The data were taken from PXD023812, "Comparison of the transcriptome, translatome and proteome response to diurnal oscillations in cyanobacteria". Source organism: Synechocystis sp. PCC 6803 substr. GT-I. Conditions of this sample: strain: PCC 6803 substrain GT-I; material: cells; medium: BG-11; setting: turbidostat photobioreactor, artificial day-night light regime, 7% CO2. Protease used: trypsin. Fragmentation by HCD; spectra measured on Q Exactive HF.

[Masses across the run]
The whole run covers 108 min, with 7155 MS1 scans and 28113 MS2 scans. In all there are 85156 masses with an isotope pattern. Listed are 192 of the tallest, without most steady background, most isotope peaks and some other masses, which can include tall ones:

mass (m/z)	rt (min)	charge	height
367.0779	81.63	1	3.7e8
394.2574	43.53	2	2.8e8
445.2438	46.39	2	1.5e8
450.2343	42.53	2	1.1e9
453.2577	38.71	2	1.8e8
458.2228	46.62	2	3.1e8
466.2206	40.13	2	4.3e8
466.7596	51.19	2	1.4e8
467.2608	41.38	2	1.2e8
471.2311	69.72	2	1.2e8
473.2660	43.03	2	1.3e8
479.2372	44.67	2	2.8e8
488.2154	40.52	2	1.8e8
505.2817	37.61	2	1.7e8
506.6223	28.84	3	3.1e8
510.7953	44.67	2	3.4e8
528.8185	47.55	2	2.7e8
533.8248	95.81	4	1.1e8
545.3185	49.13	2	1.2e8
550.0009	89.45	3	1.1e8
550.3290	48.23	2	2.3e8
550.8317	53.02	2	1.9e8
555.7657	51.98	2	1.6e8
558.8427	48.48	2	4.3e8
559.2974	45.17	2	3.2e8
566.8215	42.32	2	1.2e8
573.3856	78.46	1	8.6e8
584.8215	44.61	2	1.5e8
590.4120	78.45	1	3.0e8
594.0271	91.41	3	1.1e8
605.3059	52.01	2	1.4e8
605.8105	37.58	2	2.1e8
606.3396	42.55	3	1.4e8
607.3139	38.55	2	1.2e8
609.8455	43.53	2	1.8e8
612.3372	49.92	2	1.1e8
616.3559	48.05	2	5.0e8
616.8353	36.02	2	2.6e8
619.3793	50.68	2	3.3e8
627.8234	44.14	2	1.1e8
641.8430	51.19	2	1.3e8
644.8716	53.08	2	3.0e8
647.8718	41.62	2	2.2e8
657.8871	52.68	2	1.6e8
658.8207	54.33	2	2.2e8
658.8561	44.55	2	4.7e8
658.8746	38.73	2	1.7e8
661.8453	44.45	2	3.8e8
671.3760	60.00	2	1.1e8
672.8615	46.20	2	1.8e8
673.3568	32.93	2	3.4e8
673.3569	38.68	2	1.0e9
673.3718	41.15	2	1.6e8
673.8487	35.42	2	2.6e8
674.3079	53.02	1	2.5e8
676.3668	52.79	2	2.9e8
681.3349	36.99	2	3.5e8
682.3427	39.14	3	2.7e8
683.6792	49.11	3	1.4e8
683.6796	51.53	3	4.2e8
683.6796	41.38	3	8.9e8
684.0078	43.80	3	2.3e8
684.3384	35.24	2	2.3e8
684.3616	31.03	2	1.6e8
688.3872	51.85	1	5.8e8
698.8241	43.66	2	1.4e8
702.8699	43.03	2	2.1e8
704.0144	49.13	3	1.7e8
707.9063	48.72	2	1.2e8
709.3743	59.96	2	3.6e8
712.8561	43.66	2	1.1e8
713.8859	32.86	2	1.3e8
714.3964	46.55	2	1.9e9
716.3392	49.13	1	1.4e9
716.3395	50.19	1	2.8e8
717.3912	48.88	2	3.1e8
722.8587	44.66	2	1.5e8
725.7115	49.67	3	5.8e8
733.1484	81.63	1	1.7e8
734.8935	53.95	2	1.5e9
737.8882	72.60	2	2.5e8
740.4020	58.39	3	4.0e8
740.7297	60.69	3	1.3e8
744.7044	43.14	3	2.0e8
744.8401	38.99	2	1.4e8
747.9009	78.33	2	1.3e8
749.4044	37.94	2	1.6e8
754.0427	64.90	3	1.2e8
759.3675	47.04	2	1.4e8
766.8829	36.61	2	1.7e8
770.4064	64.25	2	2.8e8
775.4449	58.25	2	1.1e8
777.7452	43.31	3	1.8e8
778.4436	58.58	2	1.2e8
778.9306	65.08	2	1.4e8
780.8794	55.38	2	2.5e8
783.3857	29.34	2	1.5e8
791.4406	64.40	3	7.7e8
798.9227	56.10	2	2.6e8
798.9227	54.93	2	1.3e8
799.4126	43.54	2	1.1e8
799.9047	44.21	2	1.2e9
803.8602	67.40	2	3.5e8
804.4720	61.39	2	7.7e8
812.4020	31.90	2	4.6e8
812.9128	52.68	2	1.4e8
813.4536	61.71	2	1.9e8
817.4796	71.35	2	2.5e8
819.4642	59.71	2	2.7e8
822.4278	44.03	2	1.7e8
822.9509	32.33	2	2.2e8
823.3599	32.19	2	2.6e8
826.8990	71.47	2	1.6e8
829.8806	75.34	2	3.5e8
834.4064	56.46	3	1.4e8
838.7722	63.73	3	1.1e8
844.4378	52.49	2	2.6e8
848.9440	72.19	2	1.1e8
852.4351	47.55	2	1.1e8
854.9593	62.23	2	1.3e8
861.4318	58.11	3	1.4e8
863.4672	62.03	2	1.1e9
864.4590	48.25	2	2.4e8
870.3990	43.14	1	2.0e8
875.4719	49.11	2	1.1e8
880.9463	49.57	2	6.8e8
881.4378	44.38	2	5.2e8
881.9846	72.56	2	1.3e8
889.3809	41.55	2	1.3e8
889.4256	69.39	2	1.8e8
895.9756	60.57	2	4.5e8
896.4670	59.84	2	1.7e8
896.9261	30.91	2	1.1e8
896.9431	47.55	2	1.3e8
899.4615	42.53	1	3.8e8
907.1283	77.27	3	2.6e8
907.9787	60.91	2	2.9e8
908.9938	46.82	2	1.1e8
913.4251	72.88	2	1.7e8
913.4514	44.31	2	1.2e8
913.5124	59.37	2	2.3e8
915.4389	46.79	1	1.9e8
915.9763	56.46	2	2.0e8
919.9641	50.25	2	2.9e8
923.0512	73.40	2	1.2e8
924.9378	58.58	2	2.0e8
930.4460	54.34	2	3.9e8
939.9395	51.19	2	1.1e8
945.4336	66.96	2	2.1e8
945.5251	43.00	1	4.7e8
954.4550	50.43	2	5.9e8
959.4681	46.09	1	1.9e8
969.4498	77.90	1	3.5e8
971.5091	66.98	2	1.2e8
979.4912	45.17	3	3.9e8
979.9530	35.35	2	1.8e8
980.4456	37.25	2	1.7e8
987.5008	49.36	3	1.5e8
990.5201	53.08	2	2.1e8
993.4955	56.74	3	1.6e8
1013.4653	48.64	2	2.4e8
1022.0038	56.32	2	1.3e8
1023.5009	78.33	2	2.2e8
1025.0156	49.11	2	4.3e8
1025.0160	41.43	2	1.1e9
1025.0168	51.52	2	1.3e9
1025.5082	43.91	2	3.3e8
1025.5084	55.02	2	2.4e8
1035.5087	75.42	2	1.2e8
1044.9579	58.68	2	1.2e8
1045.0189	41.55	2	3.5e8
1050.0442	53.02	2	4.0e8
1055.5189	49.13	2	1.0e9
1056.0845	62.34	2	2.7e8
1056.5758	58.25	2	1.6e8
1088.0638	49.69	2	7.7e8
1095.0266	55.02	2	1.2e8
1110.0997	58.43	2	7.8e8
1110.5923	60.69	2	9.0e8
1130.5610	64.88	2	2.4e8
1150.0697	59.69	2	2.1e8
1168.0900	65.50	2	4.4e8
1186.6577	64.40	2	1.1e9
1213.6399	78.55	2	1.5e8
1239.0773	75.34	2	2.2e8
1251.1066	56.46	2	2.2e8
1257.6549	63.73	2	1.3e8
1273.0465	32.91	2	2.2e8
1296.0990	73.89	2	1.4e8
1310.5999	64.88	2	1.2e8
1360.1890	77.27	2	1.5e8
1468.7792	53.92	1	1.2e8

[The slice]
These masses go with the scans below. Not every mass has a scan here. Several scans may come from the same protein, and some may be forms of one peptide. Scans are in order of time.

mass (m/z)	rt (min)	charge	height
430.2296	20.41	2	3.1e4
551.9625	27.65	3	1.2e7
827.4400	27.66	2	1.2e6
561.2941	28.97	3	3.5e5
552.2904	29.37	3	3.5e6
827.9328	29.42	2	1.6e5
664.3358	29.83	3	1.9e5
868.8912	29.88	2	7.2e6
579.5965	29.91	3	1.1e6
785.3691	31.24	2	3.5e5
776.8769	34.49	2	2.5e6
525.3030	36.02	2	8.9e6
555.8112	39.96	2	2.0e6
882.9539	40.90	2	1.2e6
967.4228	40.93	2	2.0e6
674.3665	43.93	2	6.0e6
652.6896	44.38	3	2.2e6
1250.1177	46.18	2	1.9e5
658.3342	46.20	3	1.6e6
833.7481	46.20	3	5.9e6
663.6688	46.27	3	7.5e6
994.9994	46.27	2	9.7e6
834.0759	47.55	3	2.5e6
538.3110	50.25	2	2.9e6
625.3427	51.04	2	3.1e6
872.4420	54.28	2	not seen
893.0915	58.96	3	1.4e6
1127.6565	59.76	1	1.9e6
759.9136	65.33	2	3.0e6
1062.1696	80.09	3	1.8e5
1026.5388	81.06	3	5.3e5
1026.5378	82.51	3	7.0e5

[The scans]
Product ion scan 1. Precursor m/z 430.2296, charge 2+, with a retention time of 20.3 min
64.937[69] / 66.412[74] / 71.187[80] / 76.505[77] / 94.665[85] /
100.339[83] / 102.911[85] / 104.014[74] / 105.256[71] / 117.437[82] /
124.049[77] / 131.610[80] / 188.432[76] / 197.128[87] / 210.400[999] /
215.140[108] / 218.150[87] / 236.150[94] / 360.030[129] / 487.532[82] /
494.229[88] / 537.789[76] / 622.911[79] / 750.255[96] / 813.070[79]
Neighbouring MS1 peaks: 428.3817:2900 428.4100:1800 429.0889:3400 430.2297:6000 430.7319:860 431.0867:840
Proposed peptide: no peptide assigned

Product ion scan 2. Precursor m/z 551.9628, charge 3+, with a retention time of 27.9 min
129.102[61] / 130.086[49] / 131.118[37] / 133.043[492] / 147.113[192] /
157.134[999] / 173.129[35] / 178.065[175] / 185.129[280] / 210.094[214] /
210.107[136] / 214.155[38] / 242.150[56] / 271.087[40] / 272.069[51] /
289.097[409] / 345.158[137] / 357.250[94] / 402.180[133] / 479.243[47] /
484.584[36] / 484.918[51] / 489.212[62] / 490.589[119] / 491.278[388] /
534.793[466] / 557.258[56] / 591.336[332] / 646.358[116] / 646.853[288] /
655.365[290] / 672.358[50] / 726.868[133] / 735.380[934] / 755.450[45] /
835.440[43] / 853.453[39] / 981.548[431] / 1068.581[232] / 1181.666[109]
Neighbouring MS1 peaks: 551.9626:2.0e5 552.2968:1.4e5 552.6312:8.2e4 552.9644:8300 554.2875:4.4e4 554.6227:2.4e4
Proposed peptide: ALC[Carbamidomethyl]QLSPENRQPLK
How sure: 99%
Next best: nothing close
From: Small ribosomal subunit protein uS9 (rpsI, P73293)
Peak assignments:
ion	m/z
y1+	147.113
y3+	357.250
y6+	755.450
y8+	981.548
y8++	491.278
y9+	1068.581
y9++	534.793
y10+	1181.666
y10++	591.336
y11++	655.365
y12++	735.380
y12+++	490.589
b2+	185.129
b3+	345.158
y1-H2O+	129.102
y1-NH3+	130.086
y11-H2O++	646.358
y11-NH3++	646.853
y12-NH3++	726.868
a2+	157.134
internal QL-CO	214.155
internal QL	242.150
internal C[Carbamidomethyl]Q	289.097
internal LC[Carbamidomethyl]Q	402.180
internal C[Carbamidomethyl]QLS	489.212
imm C(cam)	133.043

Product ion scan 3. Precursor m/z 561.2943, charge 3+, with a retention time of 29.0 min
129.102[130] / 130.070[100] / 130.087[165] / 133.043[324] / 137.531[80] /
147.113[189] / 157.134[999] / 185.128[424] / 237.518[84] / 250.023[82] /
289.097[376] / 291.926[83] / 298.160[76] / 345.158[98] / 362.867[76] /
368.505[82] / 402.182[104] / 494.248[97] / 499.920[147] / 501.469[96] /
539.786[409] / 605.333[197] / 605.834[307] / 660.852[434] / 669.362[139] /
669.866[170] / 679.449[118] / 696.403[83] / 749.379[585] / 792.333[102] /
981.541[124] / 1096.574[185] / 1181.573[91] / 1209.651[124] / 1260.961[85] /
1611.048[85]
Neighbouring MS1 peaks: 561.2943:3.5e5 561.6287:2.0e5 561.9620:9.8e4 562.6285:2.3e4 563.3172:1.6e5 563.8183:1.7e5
Proposed peptide: ALC[Carbamidomethyl]QLS[Formyl]PENRQPLK
How sure: 40%
Next best: nothing close
From: Small ribosomal subunit protein uS9 (rpsI, P73293), if the peptide is right
Peak assignments:
ion	m/z
y1+	147.113
y8+	981.541
y9+	1096.574
y10+	1209.651
y10++	605.333
y11++	669.362
y12++	749.379
y12+++	499.920
b2+	185.128
b3+	345.158
y1-H2O+	129.102
y1-NH3+	130.087
y9-H2O++	539.786
y11-NH3++	660.852
a2+	157.134
internal C[Carbamidomethyl]Q	289.097
internal LC[Carbamidomethyl]Q	402.182
imm C(cam)	133.043
y11++ isotope	669.866

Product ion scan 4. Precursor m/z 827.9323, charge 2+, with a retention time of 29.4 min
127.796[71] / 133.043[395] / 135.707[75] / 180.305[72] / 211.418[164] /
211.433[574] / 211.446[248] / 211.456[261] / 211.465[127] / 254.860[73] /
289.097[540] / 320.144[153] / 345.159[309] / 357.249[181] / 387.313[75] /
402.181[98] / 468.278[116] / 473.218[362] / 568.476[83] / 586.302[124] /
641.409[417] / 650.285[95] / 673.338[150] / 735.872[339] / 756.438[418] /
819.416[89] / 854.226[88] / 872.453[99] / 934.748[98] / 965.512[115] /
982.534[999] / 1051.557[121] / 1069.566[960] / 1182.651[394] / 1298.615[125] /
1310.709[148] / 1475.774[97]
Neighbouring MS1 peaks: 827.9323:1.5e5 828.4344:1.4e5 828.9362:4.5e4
Relative to scan 2, this peptide measures about 0.98 Da heavier. Recurring here: scan 2's b3+ and y3+. Shifted by that mass, divided by the ion's charge: scan 2's y6+ to 756.438, y8+ to 982.534, y9+ to 1069.566, y10+ to 1182.651, y12++ to 735.872.
Proposed peptide: ALC[Carbamidomethyl]QLSPEN[Deamidated]RQPLK
How sure: 98%
Next best: nothing close
From: Small ribosomal subunit protein uS9 (rpsI, P73293)
Peak assignments:
ion	m/z
y3+	357.249
y5+	641.409
y6+	756.438
y8+	982.534
y9+	1069.566
y10+	1182.651
y11+	1310.709
y12++	735.872
b3+	345.159
b4+	473.218
b5+	586.302
b6+	673.338
b11+	1298.615
y4-NH3+	468.278
y8-NH3+	965.512
y9-H2O+	1051.557
precursor-NH3++	819.416
internal C[Carbamidomethyl]Q	289.097
internal LC[Carbamidomethyl]Q	402.181
imm C(cam)	133.043

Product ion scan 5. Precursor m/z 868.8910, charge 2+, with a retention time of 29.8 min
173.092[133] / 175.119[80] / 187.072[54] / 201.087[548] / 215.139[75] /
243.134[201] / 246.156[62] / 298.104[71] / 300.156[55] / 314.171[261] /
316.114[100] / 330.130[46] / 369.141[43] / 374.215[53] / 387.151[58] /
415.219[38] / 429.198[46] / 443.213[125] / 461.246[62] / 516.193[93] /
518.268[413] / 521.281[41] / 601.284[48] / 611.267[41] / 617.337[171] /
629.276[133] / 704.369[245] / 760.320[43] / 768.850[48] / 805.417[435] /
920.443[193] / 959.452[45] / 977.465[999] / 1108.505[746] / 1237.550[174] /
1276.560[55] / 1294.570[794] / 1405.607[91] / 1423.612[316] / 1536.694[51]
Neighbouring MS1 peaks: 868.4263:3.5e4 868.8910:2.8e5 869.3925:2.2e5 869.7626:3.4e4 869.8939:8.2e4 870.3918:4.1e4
Proposed peptide: AEIEGEMGDTSVGSQAR
How sure: 99%
Next best: nothing close
From: Protein RecA (recA, P74737)
Peak assignments:
ion	m/z
y1+	175.119
y2+	246.156
y3+	374.215
y4+	461.246
y5+	518.268
y6+	617.337
y7+	704.369
y8+	805.417
y9+	920.443
y10+	977.465
y11+	1108.505
y12+	1237.550
y13+	1294.570
y14+	1423.612
y15+	1536.694
y15++	768.850
b2+	201.087
b3+	314.171
b4+	443.213
b6+	629.276
b7+	760.320
y10-H2O+	959.452
y14-H2O+	1405.607
b6-H2O+	611.267
a2+	173.092
a4+	415.219
a6+	601.284
internal EG	187.072
internal EI-CO	215.139
internal EI	243.134
internal EGE-H2O	298.104
internal IEG	300.156
internal EGE	316.114
internal EIEG	429.198

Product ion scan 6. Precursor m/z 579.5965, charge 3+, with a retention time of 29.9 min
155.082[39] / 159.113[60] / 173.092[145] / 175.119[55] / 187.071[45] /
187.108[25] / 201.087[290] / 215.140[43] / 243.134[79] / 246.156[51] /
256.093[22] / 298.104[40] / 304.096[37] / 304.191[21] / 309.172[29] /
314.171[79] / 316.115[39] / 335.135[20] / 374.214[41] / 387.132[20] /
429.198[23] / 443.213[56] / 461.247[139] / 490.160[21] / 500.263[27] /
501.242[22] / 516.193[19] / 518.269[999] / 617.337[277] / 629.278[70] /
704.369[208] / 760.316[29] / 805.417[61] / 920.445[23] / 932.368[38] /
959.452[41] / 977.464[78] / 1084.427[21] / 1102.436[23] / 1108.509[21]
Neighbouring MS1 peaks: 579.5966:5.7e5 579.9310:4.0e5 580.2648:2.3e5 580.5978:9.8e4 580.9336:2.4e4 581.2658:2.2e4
The same neutral mass as scan 5, in a different charge state and at about the same time. Recurring here: scan 5's y4+, y5+, y6+, y7+, y8+, y9+, y10+ and y11+.
Proposed peptide: AEIEGEMGDTSVGSQAR
How sure: 99%
Next best: nothing close
From: Protein RecA (recA, P74737)
Peak assignments:
ion	m/z
y1+	175.119
y2+	246.156
y3+	374.214
y4+	461.247
y5+	518.269
y6+	617.337
y6++	309.172
y7+	704.369
y8+	805.417
y9+	920.445
y10+	977.464
y11+	1108.509
b2+	201.087
b3+	314.171
b4+	443.213
b6+	629.278
b7+	760.316
b9+	932.368
y5-H2O+	500.263
y5-NH3+	501.242
y10-H2O+	959.452
b11-H2O+	1102.436
a2+	173.092
internal SV-CO	159.113
internal EG	187.071
internal SV	187.108
internal EI-CO	215.140
internal EI	243.134
internal EGE-H2O	298.104
internal MGD	304.096
internal EGE	316.115
internal EIEG	429.198

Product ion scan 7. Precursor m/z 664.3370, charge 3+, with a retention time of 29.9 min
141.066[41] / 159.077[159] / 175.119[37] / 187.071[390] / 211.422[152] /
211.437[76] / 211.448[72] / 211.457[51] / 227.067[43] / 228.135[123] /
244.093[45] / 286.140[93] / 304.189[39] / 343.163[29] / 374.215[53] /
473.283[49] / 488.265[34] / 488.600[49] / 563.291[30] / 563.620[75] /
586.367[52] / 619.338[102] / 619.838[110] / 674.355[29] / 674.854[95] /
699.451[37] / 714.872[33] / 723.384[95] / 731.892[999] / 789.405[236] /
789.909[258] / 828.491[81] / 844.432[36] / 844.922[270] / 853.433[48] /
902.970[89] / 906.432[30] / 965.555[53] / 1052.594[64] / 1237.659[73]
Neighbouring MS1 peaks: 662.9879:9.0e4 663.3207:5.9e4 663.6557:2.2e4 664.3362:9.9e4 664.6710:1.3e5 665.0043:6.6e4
Proposed peptide: GEVQDPQGQSHELLVQAR
How sure: 99%
Next best: nothing close
From: Slr0590 protein (slr0590, P74728)
Peak assignments:
ion	m/z
y1+	175.119
y3+	374.215
y4+	473.283
y5+	586.367
y6+	699.451
y7+	828.491
y8+	965.555
y9+	1052.594
y11+	1237.659
y11++	619.338
y13++	731.892
y14++	789.405
y15++	853.433
y16++	902.970
b2+	187.071
b3+	286.140
y12-H2O++	674.355
y12-NH3++	674.854
y13-NH3++	723.384
y15-H2O++	844.432
y15-NH3++	844.922
a2+	159.077
internal VQ	228.135
internal QD	244.093
internal VQD	343.163
y11++ isotope	619.838
y14++ isotope	789.909

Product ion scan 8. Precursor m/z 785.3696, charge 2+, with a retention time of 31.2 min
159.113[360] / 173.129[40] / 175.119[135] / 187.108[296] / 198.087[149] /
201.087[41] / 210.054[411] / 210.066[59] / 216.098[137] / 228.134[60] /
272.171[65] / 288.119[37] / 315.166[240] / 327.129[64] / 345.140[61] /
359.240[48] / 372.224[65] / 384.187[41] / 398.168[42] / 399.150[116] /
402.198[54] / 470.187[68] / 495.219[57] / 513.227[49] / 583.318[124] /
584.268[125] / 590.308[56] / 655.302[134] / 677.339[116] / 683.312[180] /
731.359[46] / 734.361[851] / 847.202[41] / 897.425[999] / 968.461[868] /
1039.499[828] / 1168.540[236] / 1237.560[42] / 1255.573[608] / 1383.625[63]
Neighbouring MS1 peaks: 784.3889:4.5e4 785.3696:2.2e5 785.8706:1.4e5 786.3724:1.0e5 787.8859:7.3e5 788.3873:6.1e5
Proposed peptide: SVQSEAAYGSAC[Carbamidomethyl]LAR
How sure: 99%
Next best: nothing close
From: D-ribulose kinase (slr1420, P74524)
Peak assignments:
ion	m/z
y1+	175.119
y3+	359.240
y5+	590.308
y6+	677.339
y7+	734.361
y8+	897.425
y9+	968.461
y10+	1039.499
y11+	1168.540
y12+	1255.573
y13+	1383.625
b2+	187.108
b3+	315.166
b4+	402.198
y12-H2O+	1237.560
y13-H2O++	683.312
b4-H2O+	384.187
b5-H2O+	513.227
b6-H2O+	584.268
b7-H2O+	655.302
a2+	159.113
internal QS-H2O	198.087
internal EA	201.087
internal QS	216.098
internal VQ	228.134
internal SEA	288.119
internal QSE-H2O	327.129
internal QSE	345.140

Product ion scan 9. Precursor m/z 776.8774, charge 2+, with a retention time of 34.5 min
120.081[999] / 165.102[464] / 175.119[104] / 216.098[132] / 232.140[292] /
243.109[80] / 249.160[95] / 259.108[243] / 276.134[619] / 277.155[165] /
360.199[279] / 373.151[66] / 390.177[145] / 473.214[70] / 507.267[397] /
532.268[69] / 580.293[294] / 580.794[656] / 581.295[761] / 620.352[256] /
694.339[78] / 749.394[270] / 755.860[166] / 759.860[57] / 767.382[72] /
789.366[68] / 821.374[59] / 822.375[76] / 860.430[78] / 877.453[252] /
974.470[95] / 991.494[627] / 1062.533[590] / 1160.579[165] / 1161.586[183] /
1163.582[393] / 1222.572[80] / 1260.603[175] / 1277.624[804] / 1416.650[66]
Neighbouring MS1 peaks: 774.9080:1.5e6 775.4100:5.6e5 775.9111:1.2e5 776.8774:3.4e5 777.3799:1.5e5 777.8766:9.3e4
Proposed peptide: FQNTANQELFQGR
How sure: 99%
Next best: nothing close
From: Slr1173 protein (slr1173, P74254)
Peak assignments:
ion	m/z
y1+	175.119
y2+	232.140
y3+	360.199
y4+	507.267
y5+	620.352
y6+	749.394
y7+	877.453
y8+	991.494
y9+	1062.533
y10+	1163.582
y11+	1277.624
b2+	276.134
b3+	390.177
y7-NH3+	860.430
y8-NH3+	974.470
y11-NH3+	1260.603
y12-H2O++	694.339
b2-NH3+	259.108
b3-NH3+	373.151
b4-H2O+	473.214
internal NT	216.098
internal QN	243.109
imm F	120.081

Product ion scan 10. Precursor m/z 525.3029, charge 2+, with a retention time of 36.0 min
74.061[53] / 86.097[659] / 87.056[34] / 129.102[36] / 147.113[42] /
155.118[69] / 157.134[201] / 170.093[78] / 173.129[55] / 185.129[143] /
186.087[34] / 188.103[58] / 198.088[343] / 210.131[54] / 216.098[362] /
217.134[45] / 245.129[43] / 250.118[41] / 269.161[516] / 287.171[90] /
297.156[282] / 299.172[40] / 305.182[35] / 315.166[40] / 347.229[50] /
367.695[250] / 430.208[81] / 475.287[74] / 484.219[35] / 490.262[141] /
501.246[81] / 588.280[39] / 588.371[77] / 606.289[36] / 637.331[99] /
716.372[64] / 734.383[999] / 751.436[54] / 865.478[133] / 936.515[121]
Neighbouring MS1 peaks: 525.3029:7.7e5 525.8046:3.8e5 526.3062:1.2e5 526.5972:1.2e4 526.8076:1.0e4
Proposed peptide: IANYIQSLK
How sure: 99%
Next best: nothing close
From: Small ribosomal subunit protein uS9 (rpsI, P73293)
Peak assignments:
ion	m/z
y1+	147.113
y3+	347.229
y4+	475.287
y5+	588.371
y6+	751.436
y7+	865.478
y8+	936.515
b2+	185.129
b3+	299.172
y1-H2O+	129.102
a2+	157.134
imm L/I	86.097
imm N	87.056

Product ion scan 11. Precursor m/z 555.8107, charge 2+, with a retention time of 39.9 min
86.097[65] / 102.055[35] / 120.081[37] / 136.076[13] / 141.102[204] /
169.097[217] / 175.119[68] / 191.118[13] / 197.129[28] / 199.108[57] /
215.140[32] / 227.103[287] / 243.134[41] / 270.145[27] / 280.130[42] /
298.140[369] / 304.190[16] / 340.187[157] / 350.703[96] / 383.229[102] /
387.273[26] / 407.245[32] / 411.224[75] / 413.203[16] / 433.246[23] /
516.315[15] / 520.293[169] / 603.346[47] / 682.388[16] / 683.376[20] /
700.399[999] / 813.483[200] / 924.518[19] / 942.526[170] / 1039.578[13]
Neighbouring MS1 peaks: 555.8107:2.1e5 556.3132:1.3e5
Proposed peptide: APELPSEVLR
How sure: 99%
Next best: nothing close
From: Ribosome hibernation promotion factor (hpf, P74518)
Peak assignments:
ion	m/z
y1+	175.119
y3+	387.273
y4+	516.315
y5+	603.346
y6+	700.399
y6++	350.703
y7+	813.483
y7++	407.245
y8+	942.526
y9+	1039.578
y9++	520.293
b2+	169.097
b3+	298.140
b4+	411.224
y6-H2O+	682.388
y6-NH3+	683.376
y8-H2O+	924.518
b3-H2O+	280.130
a2+	141.102
a3+	270.145
a4+	383.229
internal PE-CO	199.108
internal EL-CO	215.140
internal PE	227.103
internal EL	243.134
internal PEL	340.187
internal PSEV	413.203
imm L/I	86.097
imm E	102.055

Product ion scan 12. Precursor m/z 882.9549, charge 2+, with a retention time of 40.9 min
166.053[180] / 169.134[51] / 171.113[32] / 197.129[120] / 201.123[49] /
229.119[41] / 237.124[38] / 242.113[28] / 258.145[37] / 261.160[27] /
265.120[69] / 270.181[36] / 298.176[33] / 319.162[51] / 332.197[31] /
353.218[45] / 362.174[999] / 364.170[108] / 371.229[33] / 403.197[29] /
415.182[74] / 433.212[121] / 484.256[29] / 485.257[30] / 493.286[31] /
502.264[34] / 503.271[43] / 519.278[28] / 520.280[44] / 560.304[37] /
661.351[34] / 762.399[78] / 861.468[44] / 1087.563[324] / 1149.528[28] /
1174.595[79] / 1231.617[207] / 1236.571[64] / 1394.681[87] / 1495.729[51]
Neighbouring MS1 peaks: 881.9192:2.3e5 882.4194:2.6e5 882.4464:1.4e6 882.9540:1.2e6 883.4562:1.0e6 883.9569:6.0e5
Proposed peptide: IGVTYGSPEVTTGGN[Deamidated]ALK
How sure: 90%
Next best: nothing close
From: Protein RecA (recA, P74737)
Peak assignments:
ion	m/z
y6+	560.304
y7+	661.351
y8+	762.399
y9+	861.468
y11+	1087.563
y12+	1174.595
y13+	1231.617
y14+	1394.681
y15+	1495.729
b2+	171.113
b3+	270.181
b4+	371.229
b4-H2O+	353.218
internal GSP	242.113
internal GVT	258.145

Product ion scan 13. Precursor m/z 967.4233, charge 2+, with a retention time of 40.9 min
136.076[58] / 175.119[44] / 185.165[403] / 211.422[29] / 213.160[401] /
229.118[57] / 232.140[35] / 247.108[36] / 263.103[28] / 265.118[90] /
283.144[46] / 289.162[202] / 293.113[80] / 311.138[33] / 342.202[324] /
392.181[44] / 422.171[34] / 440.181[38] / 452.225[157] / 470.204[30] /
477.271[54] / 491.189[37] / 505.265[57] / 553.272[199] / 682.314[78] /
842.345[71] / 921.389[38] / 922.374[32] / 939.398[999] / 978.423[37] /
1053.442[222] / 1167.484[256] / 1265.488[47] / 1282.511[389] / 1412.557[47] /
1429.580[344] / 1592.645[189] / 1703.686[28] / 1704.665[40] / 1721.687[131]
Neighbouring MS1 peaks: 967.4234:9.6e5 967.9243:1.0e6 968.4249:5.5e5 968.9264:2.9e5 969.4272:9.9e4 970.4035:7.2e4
Proposed peptide: LVEYFDNNPC[Carbamidomethyl]ETYGGR
How sure: 99%
Next best: nothing close
From: Slr1173 protein (slr1173, P74254)
Peak assignments:
ion	m/z
y1+	175.119
y2+	232.140
y3+	289.162
y4+	452.225
y5+	553.272
y6+	682.314
y7+	842.345
y8+	939.398
y8++	470.204
y9+	1053.442
y10+	1167.484
y11+	1282.511
y12+	1429.580
y13+	1592.645
y14+	1721.687
b2+	213.160
b3+	342.202
b4+	505.265
y8-H2O+	921.389
y8-NH3+	922.374
y11-NH3+	1265.488
y12-NH3+	1412.557
y14-H2O+	1703.686
y14-NH3+	1704.665
b8-NH3+	978.423
a2+	185.165
a4+	477.271
internal VE	229.118
internal TY-H2O	247.108
internal FD	263.103
internal TY	265.118
internal YF-CO	283.144
internal EY	293.113
internal YF	311.138
internal VEY	392.181
internal EYF-H2O	422.171
internal EYF	440.181
internal FDNN	491.189
imm Y	136.076

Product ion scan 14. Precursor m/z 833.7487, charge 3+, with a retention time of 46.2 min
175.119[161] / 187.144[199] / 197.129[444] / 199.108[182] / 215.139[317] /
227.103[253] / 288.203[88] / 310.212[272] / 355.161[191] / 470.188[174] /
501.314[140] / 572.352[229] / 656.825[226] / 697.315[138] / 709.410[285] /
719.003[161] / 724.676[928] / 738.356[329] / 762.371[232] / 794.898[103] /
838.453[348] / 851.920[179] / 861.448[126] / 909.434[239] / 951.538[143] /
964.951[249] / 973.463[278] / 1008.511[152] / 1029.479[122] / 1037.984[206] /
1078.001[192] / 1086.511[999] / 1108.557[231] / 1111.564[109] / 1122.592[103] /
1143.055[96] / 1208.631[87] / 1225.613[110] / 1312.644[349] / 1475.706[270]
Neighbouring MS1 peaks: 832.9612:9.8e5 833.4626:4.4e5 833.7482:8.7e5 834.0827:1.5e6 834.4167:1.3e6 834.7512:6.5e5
Proposed peptide: LTLPEQDNLYSNC[Carbamidomethyl]IEHANVLR
How sure: 99%
Next best: nothing close
From: Fructose-bisphosphate aldolase class 1 (fda, P74309)
Peak assignments:
ion	m/z
y1+	175.119
y2+	288.203
y4+	501.314
y5+	572.352
y6+	709.410
y7+	838.453
y8+	951.538
y9+	1111.564
y10+	1225.613
y11+	1312.644
y11++	656.825
y12+	1475.706
y12++	738.356
y13++	794.898
y14++	851.920
y15++	909.434
y16++	973.463
y17++	1037.984
y18++	1086.511
y18+++	724.676
y19++	1143.055
y19+++	762.371
b2+	215.139
y16-NH3++	964.951
y17-NH3++	1029.479
y18-NH3++	1078.001
b2-H2O+	197.129
b3-H2O+	310.212
a2+	187.144
internal PE-CO	199.108
internal PE	227.103
internal PEQ	355.161
internal PEQD	470.188
internal PEQDNL	697.315

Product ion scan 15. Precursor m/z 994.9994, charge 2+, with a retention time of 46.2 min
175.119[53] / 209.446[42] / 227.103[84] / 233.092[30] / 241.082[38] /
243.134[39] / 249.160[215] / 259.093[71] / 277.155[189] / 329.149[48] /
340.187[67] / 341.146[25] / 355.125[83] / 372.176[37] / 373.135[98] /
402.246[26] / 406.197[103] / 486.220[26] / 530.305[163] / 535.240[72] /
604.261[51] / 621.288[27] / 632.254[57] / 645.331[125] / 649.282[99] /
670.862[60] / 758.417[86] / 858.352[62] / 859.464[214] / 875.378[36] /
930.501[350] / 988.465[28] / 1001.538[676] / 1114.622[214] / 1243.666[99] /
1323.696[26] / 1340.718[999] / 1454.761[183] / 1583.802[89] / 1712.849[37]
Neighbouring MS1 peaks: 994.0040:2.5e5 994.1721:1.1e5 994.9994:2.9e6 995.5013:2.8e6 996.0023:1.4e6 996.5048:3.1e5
Proposed peptide: YLEENPEIAATIDQQVR
How sure: 99%
Next best: nothing close
From: Protein RecA (recA, P74737)
Peak assignments:
ion	m/z
y1+	175.119
y3+	402.246
y4+	530.305
y5+	645.331
y6+	758.417
y7+	859.464
y8+	930.501
y9+	1001.538
y10+	1114.622
y11+	1243.666
y12+	1340.718
y12++	670.862
y13+	1454.761
y14+	1583.802
y15+	1712.849
b2+	277.155
b3+	406.197
b4+	535.240
b5+	649.282
b7+	875.378
b8+	988.465
y12-NH3+	1323.696
b5-NH3+	632.254
b7-NH3+	858.352
a2+	249.160
a5+	621.288
internal PE	227.103
internal EE-H2O	241.082
internal LE	243.134
internal EE	259.093
internal PEI	340.187
internal ENP	341.146
internal EEN-H2O	355.125
internal LEE	372.176
internal EEN	373.135
internal LEEN	486.220

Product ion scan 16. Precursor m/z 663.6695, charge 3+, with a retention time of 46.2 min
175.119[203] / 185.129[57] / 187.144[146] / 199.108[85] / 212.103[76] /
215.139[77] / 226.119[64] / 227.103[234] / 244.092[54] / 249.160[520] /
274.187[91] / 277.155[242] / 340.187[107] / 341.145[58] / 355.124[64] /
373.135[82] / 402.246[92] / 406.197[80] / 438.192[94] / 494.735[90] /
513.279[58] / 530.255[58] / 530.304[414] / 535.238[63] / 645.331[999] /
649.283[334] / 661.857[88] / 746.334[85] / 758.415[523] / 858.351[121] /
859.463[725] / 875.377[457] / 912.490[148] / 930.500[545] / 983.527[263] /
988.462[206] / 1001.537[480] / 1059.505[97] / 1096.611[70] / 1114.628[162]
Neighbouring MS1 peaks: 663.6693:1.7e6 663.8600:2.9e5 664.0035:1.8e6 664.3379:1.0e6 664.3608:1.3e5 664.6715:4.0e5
Same neutral mass as scan 15, in a different charge state and at about the same time. Shared peaks include scan 15's y3+, y4+, y5+, y6+, y7+, y8+, y9+ and y10+.
Proposed peptide: YLEENPEIAATIDQQVR
How sure: 99%
Next best: nothing close
From: Protein RecA (recA, P74737)
Peak assignments:
ion	m/z
y1+	175.119
y2+	274.187
y3+	402.246
y4+	530.304
y5+	645.331
y6+	758.415
y7+	859.463
y8+	930.500
y9+	1001.537
y10+	1114.628
b2+	277.155
b3+	406.197
b4+	535.238
b5+	649.283
b6+	746.334
b7+	875.377
b8+	988.462
b9+	1059.505
y4-NH3+	513.279
y8-H2O+	912.490
y9-H2O+	983.527
y10-H2O+	1096.611
y12-H2O++	661.857
b7-NH3+	858.351
a2+	249.160
internal IA	185.129
internal TI-CO	187.144
internal PE-CO	199.108
internal NP	212.103
internal TI	215.139
internal PE	227.103
internal EN	244.092
internal PEI	340.187
internal ENP	341.145
internal EEN-H2O	355.124
internal EEN	373.135

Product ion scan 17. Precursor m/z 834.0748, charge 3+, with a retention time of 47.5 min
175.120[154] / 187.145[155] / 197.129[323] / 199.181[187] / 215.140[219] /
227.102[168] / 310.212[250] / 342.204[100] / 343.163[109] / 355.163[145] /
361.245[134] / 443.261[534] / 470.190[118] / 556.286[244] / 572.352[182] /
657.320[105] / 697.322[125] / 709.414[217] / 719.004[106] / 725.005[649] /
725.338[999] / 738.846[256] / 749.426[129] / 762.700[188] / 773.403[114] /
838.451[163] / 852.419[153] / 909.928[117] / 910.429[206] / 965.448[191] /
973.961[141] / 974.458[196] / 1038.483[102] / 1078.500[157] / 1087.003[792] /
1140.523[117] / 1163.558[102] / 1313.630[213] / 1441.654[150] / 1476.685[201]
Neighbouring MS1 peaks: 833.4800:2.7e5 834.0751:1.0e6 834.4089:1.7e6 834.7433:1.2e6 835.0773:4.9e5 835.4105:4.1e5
Against scan 14, this peptide measures about 0.98 Da heavier. Shared peaks include that scan's b2+, y1+, y5+, y6+ and y7+. Shifted by that mass, divided by the ion's charge: scan 14's y11+ to 1313.630, y11++ to 657.320, y12+ to 1476.685, y12++ to 738.846, y14++ to 852.419.
Proposed peptide: LTLPEQDNLYSN[Deamidated]C[Carbamidomethyl]IEHANVLR
How sure: 98%
Next best: nothing close
From: Fructose-bisphosphate aldolase class 1 (fda, P74309)
Peak assignments:
ion	m/z
y1+	175.120
y5+	572.352
y6+	709.414
y7+	838.451
y9++	556.286
y11+	1313.630
y11++	657.320
y12+	1476.685
y12++	738.846
y14++	852.419
y15++	909.928
y16++	973.961
y17++	1038.483
y18++	1087.003
y18+++	725.005
y19+++	762.700
b2+	215.140
b20++	1163.558
y16-NH3++	965.448
y18-NH3++	1078.500
b2-H2O+	197.129
b3-H2O+	310.212
a2+	187.145
internal PE	227.102
internal DNL	343.163
internal PEQ	355.163
internal PEQD	470.190
internal PEQDNL	697.322
y18+++ isotope	725.338
y15++ isotope	910.429
y16++ isotope	974.458

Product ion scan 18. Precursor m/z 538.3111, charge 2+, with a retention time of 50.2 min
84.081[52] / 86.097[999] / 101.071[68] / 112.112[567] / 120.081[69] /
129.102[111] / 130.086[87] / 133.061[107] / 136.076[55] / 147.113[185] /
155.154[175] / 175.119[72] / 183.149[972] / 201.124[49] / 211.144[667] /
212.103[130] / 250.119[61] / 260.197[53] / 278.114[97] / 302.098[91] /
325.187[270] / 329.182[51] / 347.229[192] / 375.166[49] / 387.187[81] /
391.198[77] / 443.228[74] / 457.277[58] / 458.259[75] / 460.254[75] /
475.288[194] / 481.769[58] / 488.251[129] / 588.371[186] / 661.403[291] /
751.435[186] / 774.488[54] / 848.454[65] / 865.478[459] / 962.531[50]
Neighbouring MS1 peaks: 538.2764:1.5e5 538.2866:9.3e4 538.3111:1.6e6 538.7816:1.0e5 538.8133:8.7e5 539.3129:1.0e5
Proposed peptide: none found

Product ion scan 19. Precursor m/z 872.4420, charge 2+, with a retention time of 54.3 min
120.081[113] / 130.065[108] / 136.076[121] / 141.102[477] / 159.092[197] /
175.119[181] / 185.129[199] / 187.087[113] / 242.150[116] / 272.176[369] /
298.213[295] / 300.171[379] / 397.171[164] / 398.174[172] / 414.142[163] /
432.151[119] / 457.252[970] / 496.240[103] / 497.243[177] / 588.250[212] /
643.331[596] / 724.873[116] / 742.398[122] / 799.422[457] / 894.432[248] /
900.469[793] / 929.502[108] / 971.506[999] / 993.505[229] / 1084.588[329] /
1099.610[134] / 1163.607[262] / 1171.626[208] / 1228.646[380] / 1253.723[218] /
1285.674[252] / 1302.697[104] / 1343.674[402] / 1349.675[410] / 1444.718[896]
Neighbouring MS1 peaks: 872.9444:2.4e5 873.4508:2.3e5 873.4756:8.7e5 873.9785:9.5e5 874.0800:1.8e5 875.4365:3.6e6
Proposed peptide: LWTDGSLATGVWPGQR
How sure: 99%
Next best: nothing close
From: NAD kinase 1 (nadK1, P73955)
Peak assignments:
ion	m/z
y1+	175.119
y4+	457.252
y5+	643.331
y6+	742.398
y7+	799.422
y8+	900.469
y9+	971.506
y10+	1084.588
y11+	1171.626
y12+	1228.646
y13+	1343.674
y14+	1444.718
b2+	300.171
a2+	272.176
internal LA	185.129
imm W	159.092

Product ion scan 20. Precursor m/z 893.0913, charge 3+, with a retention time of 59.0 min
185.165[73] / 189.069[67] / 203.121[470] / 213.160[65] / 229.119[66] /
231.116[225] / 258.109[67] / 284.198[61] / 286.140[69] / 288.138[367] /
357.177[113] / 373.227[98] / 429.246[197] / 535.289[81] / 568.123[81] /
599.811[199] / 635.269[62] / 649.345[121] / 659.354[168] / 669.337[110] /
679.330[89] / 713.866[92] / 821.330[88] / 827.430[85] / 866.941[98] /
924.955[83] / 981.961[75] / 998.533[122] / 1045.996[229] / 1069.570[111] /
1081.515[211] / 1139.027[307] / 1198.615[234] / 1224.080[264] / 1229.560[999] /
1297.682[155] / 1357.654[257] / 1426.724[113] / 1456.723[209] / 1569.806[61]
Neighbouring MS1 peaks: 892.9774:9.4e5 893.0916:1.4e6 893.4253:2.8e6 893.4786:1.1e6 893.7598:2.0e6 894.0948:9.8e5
Proposed peptide: VMGLDAGADDYIVKPFNSDEFFAR
How sure: 99%
Next best: nothing close
From: OmpR subfamily (sll0396, Q55733)
Peak assignments:
ion	m/z
y5+	669.337
y10+	1229.560
y11+	1357.654
y11++	679.330
y12+	1456.723
y13+	1569.806
y14++	866.941
y16++	981.961
y18++	1045.996
y19++	1081.515
y20++	1139.027
y22++	1224.080
b2+	231.116
b3+	288.138
a2+	203.121
internal IV-CO	185.165
internal MG	189.069
internal IV	213.160
internal LD	229.119
internal GLD	286.140
internal GLDA	357.177
Apparently also in the isolation window: LREM[Oxidation]IPEIAEVEQVL, 2+, precursor 892.98. Ions: b5+ 659.354, b8+ 998.533, b9+ 1069.570, b10+ 1198.615, b11+ 1297.682, b12+ 1426.724

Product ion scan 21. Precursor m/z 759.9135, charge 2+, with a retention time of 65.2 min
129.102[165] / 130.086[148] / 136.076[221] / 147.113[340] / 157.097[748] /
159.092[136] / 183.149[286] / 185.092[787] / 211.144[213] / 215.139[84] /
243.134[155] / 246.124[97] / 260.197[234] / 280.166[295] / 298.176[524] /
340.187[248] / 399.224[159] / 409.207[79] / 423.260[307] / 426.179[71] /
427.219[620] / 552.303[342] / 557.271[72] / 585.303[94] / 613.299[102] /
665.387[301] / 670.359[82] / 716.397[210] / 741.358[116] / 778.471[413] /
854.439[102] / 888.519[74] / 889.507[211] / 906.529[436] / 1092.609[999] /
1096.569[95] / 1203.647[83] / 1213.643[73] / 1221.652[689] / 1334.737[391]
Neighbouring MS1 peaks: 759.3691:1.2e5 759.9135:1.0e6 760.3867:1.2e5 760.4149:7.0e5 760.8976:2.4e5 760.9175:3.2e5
Proposed peptide: SPLEWQLLEYLK
How sure: 99%
Next best: nothing close
From: Glucokinase (glk, Q55855)
Peak assignments:
ion	m/z
y1+	147.113
y2+	260.197
y3+	423.260
y4+	552.303
y5+	665.387
y6+	778.471
y7+	906.529
y8+	1092.609
y9+	1221.652
y10+	1334.737
y11++	716.397
b2+	185.092
b3+	298.176
b4+	427.219
b5+	613.299
b6+	741.358
b7+	854.439
b9+	1096.569
y1-H2O+	129.102
y1-NH3+	130.086
y7-H2O+	888.519
y7-NH3+	889.507
y9-H2O+	1203.647
b3-H2O+	280.166
b4-H2O+	409.207
a2+	157.097
a4+	399.224
a5+	585.303
internal PL-CO	183.149
internal PL	211.144
internal LE-CO	215.139
internal LE	243.134
internal PLE	340.187
internal LEWQ	557.271
imm Y	136.076
imm W	159.092

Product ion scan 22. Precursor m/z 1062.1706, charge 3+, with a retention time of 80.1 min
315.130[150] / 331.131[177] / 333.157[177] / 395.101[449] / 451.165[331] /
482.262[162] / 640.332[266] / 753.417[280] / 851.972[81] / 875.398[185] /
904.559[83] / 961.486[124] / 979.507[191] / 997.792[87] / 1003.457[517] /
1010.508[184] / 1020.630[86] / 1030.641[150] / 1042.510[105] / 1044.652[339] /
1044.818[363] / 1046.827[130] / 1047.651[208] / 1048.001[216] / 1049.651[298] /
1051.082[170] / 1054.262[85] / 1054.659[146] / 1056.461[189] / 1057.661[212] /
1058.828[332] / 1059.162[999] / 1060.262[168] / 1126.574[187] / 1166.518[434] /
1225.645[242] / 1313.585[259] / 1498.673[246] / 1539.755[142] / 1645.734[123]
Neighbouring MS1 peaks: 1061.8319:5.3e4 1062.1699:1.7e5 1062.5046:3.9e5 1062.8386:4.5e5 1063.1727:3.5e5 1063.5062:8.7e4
Proposed peptide: IPSNLDLPEFVQGEFGQFYGAMFDTAYK
How sure: 90%
Next best: nothing close
From: Slr1173 protein (slr1173, P74254)
Peak assignments:
ion	m/z
y4+	482.262
y7+	875.398
y9+	1003.457
y10+	1166.518
y11+	1313.585
y13+	1498.673
y14+	1645.734
b6+	640.332
b7+	753.417
b9+	979.507
b10+	1126.574
b11+	1225.645
b14+	1539.755
internal QGE	315.130
internal FGQ	333.157

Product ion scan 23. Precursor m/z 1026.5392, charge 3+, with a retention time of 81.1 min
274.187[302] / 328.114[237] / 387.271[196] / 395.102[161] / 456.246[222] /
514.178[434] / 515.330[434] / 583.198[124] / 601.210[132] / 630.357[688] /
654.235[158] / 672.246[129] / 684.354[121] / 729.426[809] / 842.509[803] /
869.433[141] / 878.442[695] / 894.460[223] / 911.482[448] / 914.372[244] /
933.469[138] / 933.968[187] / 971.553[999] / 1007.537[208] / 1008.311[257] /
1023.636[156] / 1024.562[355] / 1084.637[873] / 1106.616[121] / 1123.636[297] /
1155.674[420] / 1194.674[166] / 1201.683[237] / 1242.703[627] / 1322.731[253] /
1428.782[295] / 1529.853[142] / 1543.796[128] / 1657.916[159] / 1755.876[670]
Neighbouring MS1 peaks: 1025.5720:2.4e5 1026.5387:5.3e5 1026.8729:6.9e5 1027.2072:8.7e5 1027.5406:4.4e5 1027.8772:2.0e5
Proposed peptide: ALGVDIDNLLVAQPDN[Deamidated]GESALEIVDQLVR
How sure: 98%
Next best: nothing close
From: Protein RecA (recA, P74737)
Peak assignments:
ion	m/z
y2+	274.187
y3+	387.271
y4+	515.330
y5+	630.357
y6+	729.426
y7+	842.509
y8+	971.553
y9+	1084.637
y10+	1155.674
y11+	1242.703
y14+	1543.796
y16+	1755.876
y16++	878.442
b5+	456.246
b7+	684.354
b9+	911.482
b10+	1024.562
b11+	1123.636
b12+	1194.674
b13+	1322.731
y16-H2O++	869.433
y17-H2O++	933.469
b9-NH3+	894.460
b10-NH3+	1007.537
b11-NH3+	1106.616
internal PDN[Deamidated]	328.114
internal PDN[Deamidated]GE	514.178
internal PDN[Deamidated]GES	601.210
y17-H2O++ isotope	933.968

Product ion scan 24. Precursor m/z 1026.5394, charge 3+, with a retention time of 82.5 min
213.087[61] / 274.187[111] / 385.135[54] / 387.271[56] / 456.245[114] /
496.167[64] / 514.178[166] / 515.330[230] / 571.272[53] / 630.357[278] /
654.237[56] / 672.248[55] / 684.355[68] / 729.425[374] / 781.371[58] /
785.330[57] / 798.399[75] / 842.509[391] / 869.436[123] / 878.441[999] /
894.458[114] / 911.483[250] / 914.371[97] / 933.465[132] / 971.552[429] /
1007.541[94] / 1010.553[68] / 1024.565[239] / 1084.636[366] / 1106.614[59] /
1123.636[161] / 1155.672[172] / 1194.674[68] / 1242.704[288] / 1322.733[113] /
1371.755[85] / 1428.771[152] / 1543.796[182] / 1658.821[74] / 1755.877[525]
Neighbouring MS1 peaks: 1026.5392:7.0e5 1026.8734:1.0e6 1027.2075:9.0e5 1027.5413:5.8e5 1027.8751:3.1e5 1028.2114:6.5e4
Same precursor as scan 23. Recurring here: scan 23's y7+, y8+, y9+, y10+, y11+, y14+, y16+ and y16++.
Proposed peptide: ALGVDIDNLLVAQPDN[Deamidated]GESALEIVDQLVR
How sure: 98%
Next best: nothing close
From: Protein RecA (recA, P74737)
Peak assignments:
ion	m/z
y2+	274.187
y3+	387.271
y4+	515.330
y5+	630.357
y6+	729.425
y7+	842.509
y8+	971.552
y9+	1084.636
y10+	1155.672
y11+	1242.704
y12+	1371.755
y13+	1428.771
y14+	1543.796
y15+	1658.821
y16+	1755.877
y16++	878.441
b5+	456.245
b7+	684.355
b8+	798.399
b9+	911.483
b10+	1024.565
b11+	1123.636
b12+	1194.674
b13+	1322.733
y16-H2O++	869.436
y17-H2O++	933.465
b8-NH3+	781.371
b9-NH3+	894.458
b10-NH3+	1007.541
b11-NH3+	1106.614
internal PD	213.087
internal PDN[Deamidated]G	385.135
internal PDN[Deamidated]GE	514.178

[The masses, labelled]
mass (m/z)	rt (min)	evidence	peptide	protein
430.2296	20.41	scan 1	unknown	-
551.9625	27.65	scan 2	ALC[Carbamidomethyl]QLSPENRQPLK	rpsI
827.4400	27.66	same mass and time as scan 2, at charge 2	ALC[Carbamidomethyl]QLSPENRQPLK	rpsI
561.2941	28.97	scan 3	ALC[Carbamidomethyl]QLS[Formyl]PENRQPLK (only a guess)	rpsI, if the peptide is right
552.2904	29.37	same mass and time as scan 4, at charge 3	ALC[Carbamidomethyl]QLSPEN[Deamidated]RQPLK	rpsI
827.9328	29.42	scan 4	ALC[Carbamidomethyl]QLSPEN[Deamidated]RQPLK	rpsI
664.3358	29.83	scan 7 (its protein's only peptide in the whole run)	GEVQDPQGQSHELLVQAR	Slr0590 protein (P74728) (rests on one peptide)
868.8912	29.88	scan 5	AEIEGEMGDTSVGSQAR	recA
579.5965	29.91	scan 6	AEIEGEMGDTSVGSQAR	recA
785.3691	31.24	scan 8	SVQSEAAYGSAC[Carbamidomethyl]LAR	D-ribulose kinase (P74524)
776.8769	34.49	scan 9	FQNTANQELFQGR	Slr1173 protein (P74254)
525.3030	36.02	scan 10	IANYIQSLK	rpsI
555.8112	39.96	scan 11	APELPSEVLR	hpf
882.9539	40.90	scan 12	IGVTYGSPEVTTGGN[Deamidated]ALK	recA
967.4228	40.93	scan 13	LVEYFDNNPC[Carbamidomethyl]ETYGGR	Slr1173 protein (P74254)
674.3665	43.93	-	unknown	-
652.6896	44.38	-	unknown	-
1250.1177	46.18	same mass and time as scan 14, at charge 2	LTLPEQDNLYSNC[Carbamidomethyl]IEHANVLR	fda
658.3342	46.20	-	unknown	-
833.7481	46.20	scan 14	LTLPEQDNLYSNC[Carbamidomethyl]IEHANVLR	fda
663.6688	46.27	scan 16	YLEENPEIAATIDQQVR	recA
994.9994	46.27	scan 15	YLEENPEIAATIDQQVR	recA
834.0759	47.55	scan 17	LTLPEQDNLYSN[Deamidated]C[Carbamidomethyl]IEHANVLR	fda
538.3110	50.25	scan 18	unknown	-
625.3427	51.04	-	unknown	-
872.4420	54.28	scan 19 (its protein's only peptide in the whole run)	LWTDGSLATGVWPGQR	nadK1 (rests on one peptide)
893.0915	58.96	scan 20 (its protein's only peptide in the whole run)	VMGLDAGADDYIVKPFNSDEFFAR	OmpR subfamily (Q55733) (rests on one peptide)
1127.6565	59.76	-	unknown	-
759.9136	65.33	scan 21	SPLEWQLLEYLK	glk
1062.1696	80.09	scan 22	IPSNLDLPEFVQGEFGQFYGAMFDTAYK	Slr1173 protein (P74254)
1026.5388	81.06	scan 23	ALGVDIDNLLVAQPDN[Deamidated]GESALEIVDQLVR	recA
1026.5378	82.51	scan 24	ALGVDIDNLLVAQPDN[Deamidated]GESALEIVDQLVR	recA

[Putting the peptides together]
- Scans 2, 4 and 10: 2 peptides of Small ribosomal subunit protein uS9 (rpsI, P73293). These scans cover residues 48-56 and 93-106 of its 137 residues. Scan 3 may belong here too.
- Scans 5, 6, 12, 15, 16, 23 and 24: 4 peptides of Protein RecA (recA, P74737). These scans cover residues 108-136, 155-171, 201-218 and 311-327 of its 354 residues.
- Scans 9, 13 and 22: 3 peptides of Slr1173 protein (slr1173, P74254). These scans cover residues 112-127, 275-302 and 383-395 of its 463 residues.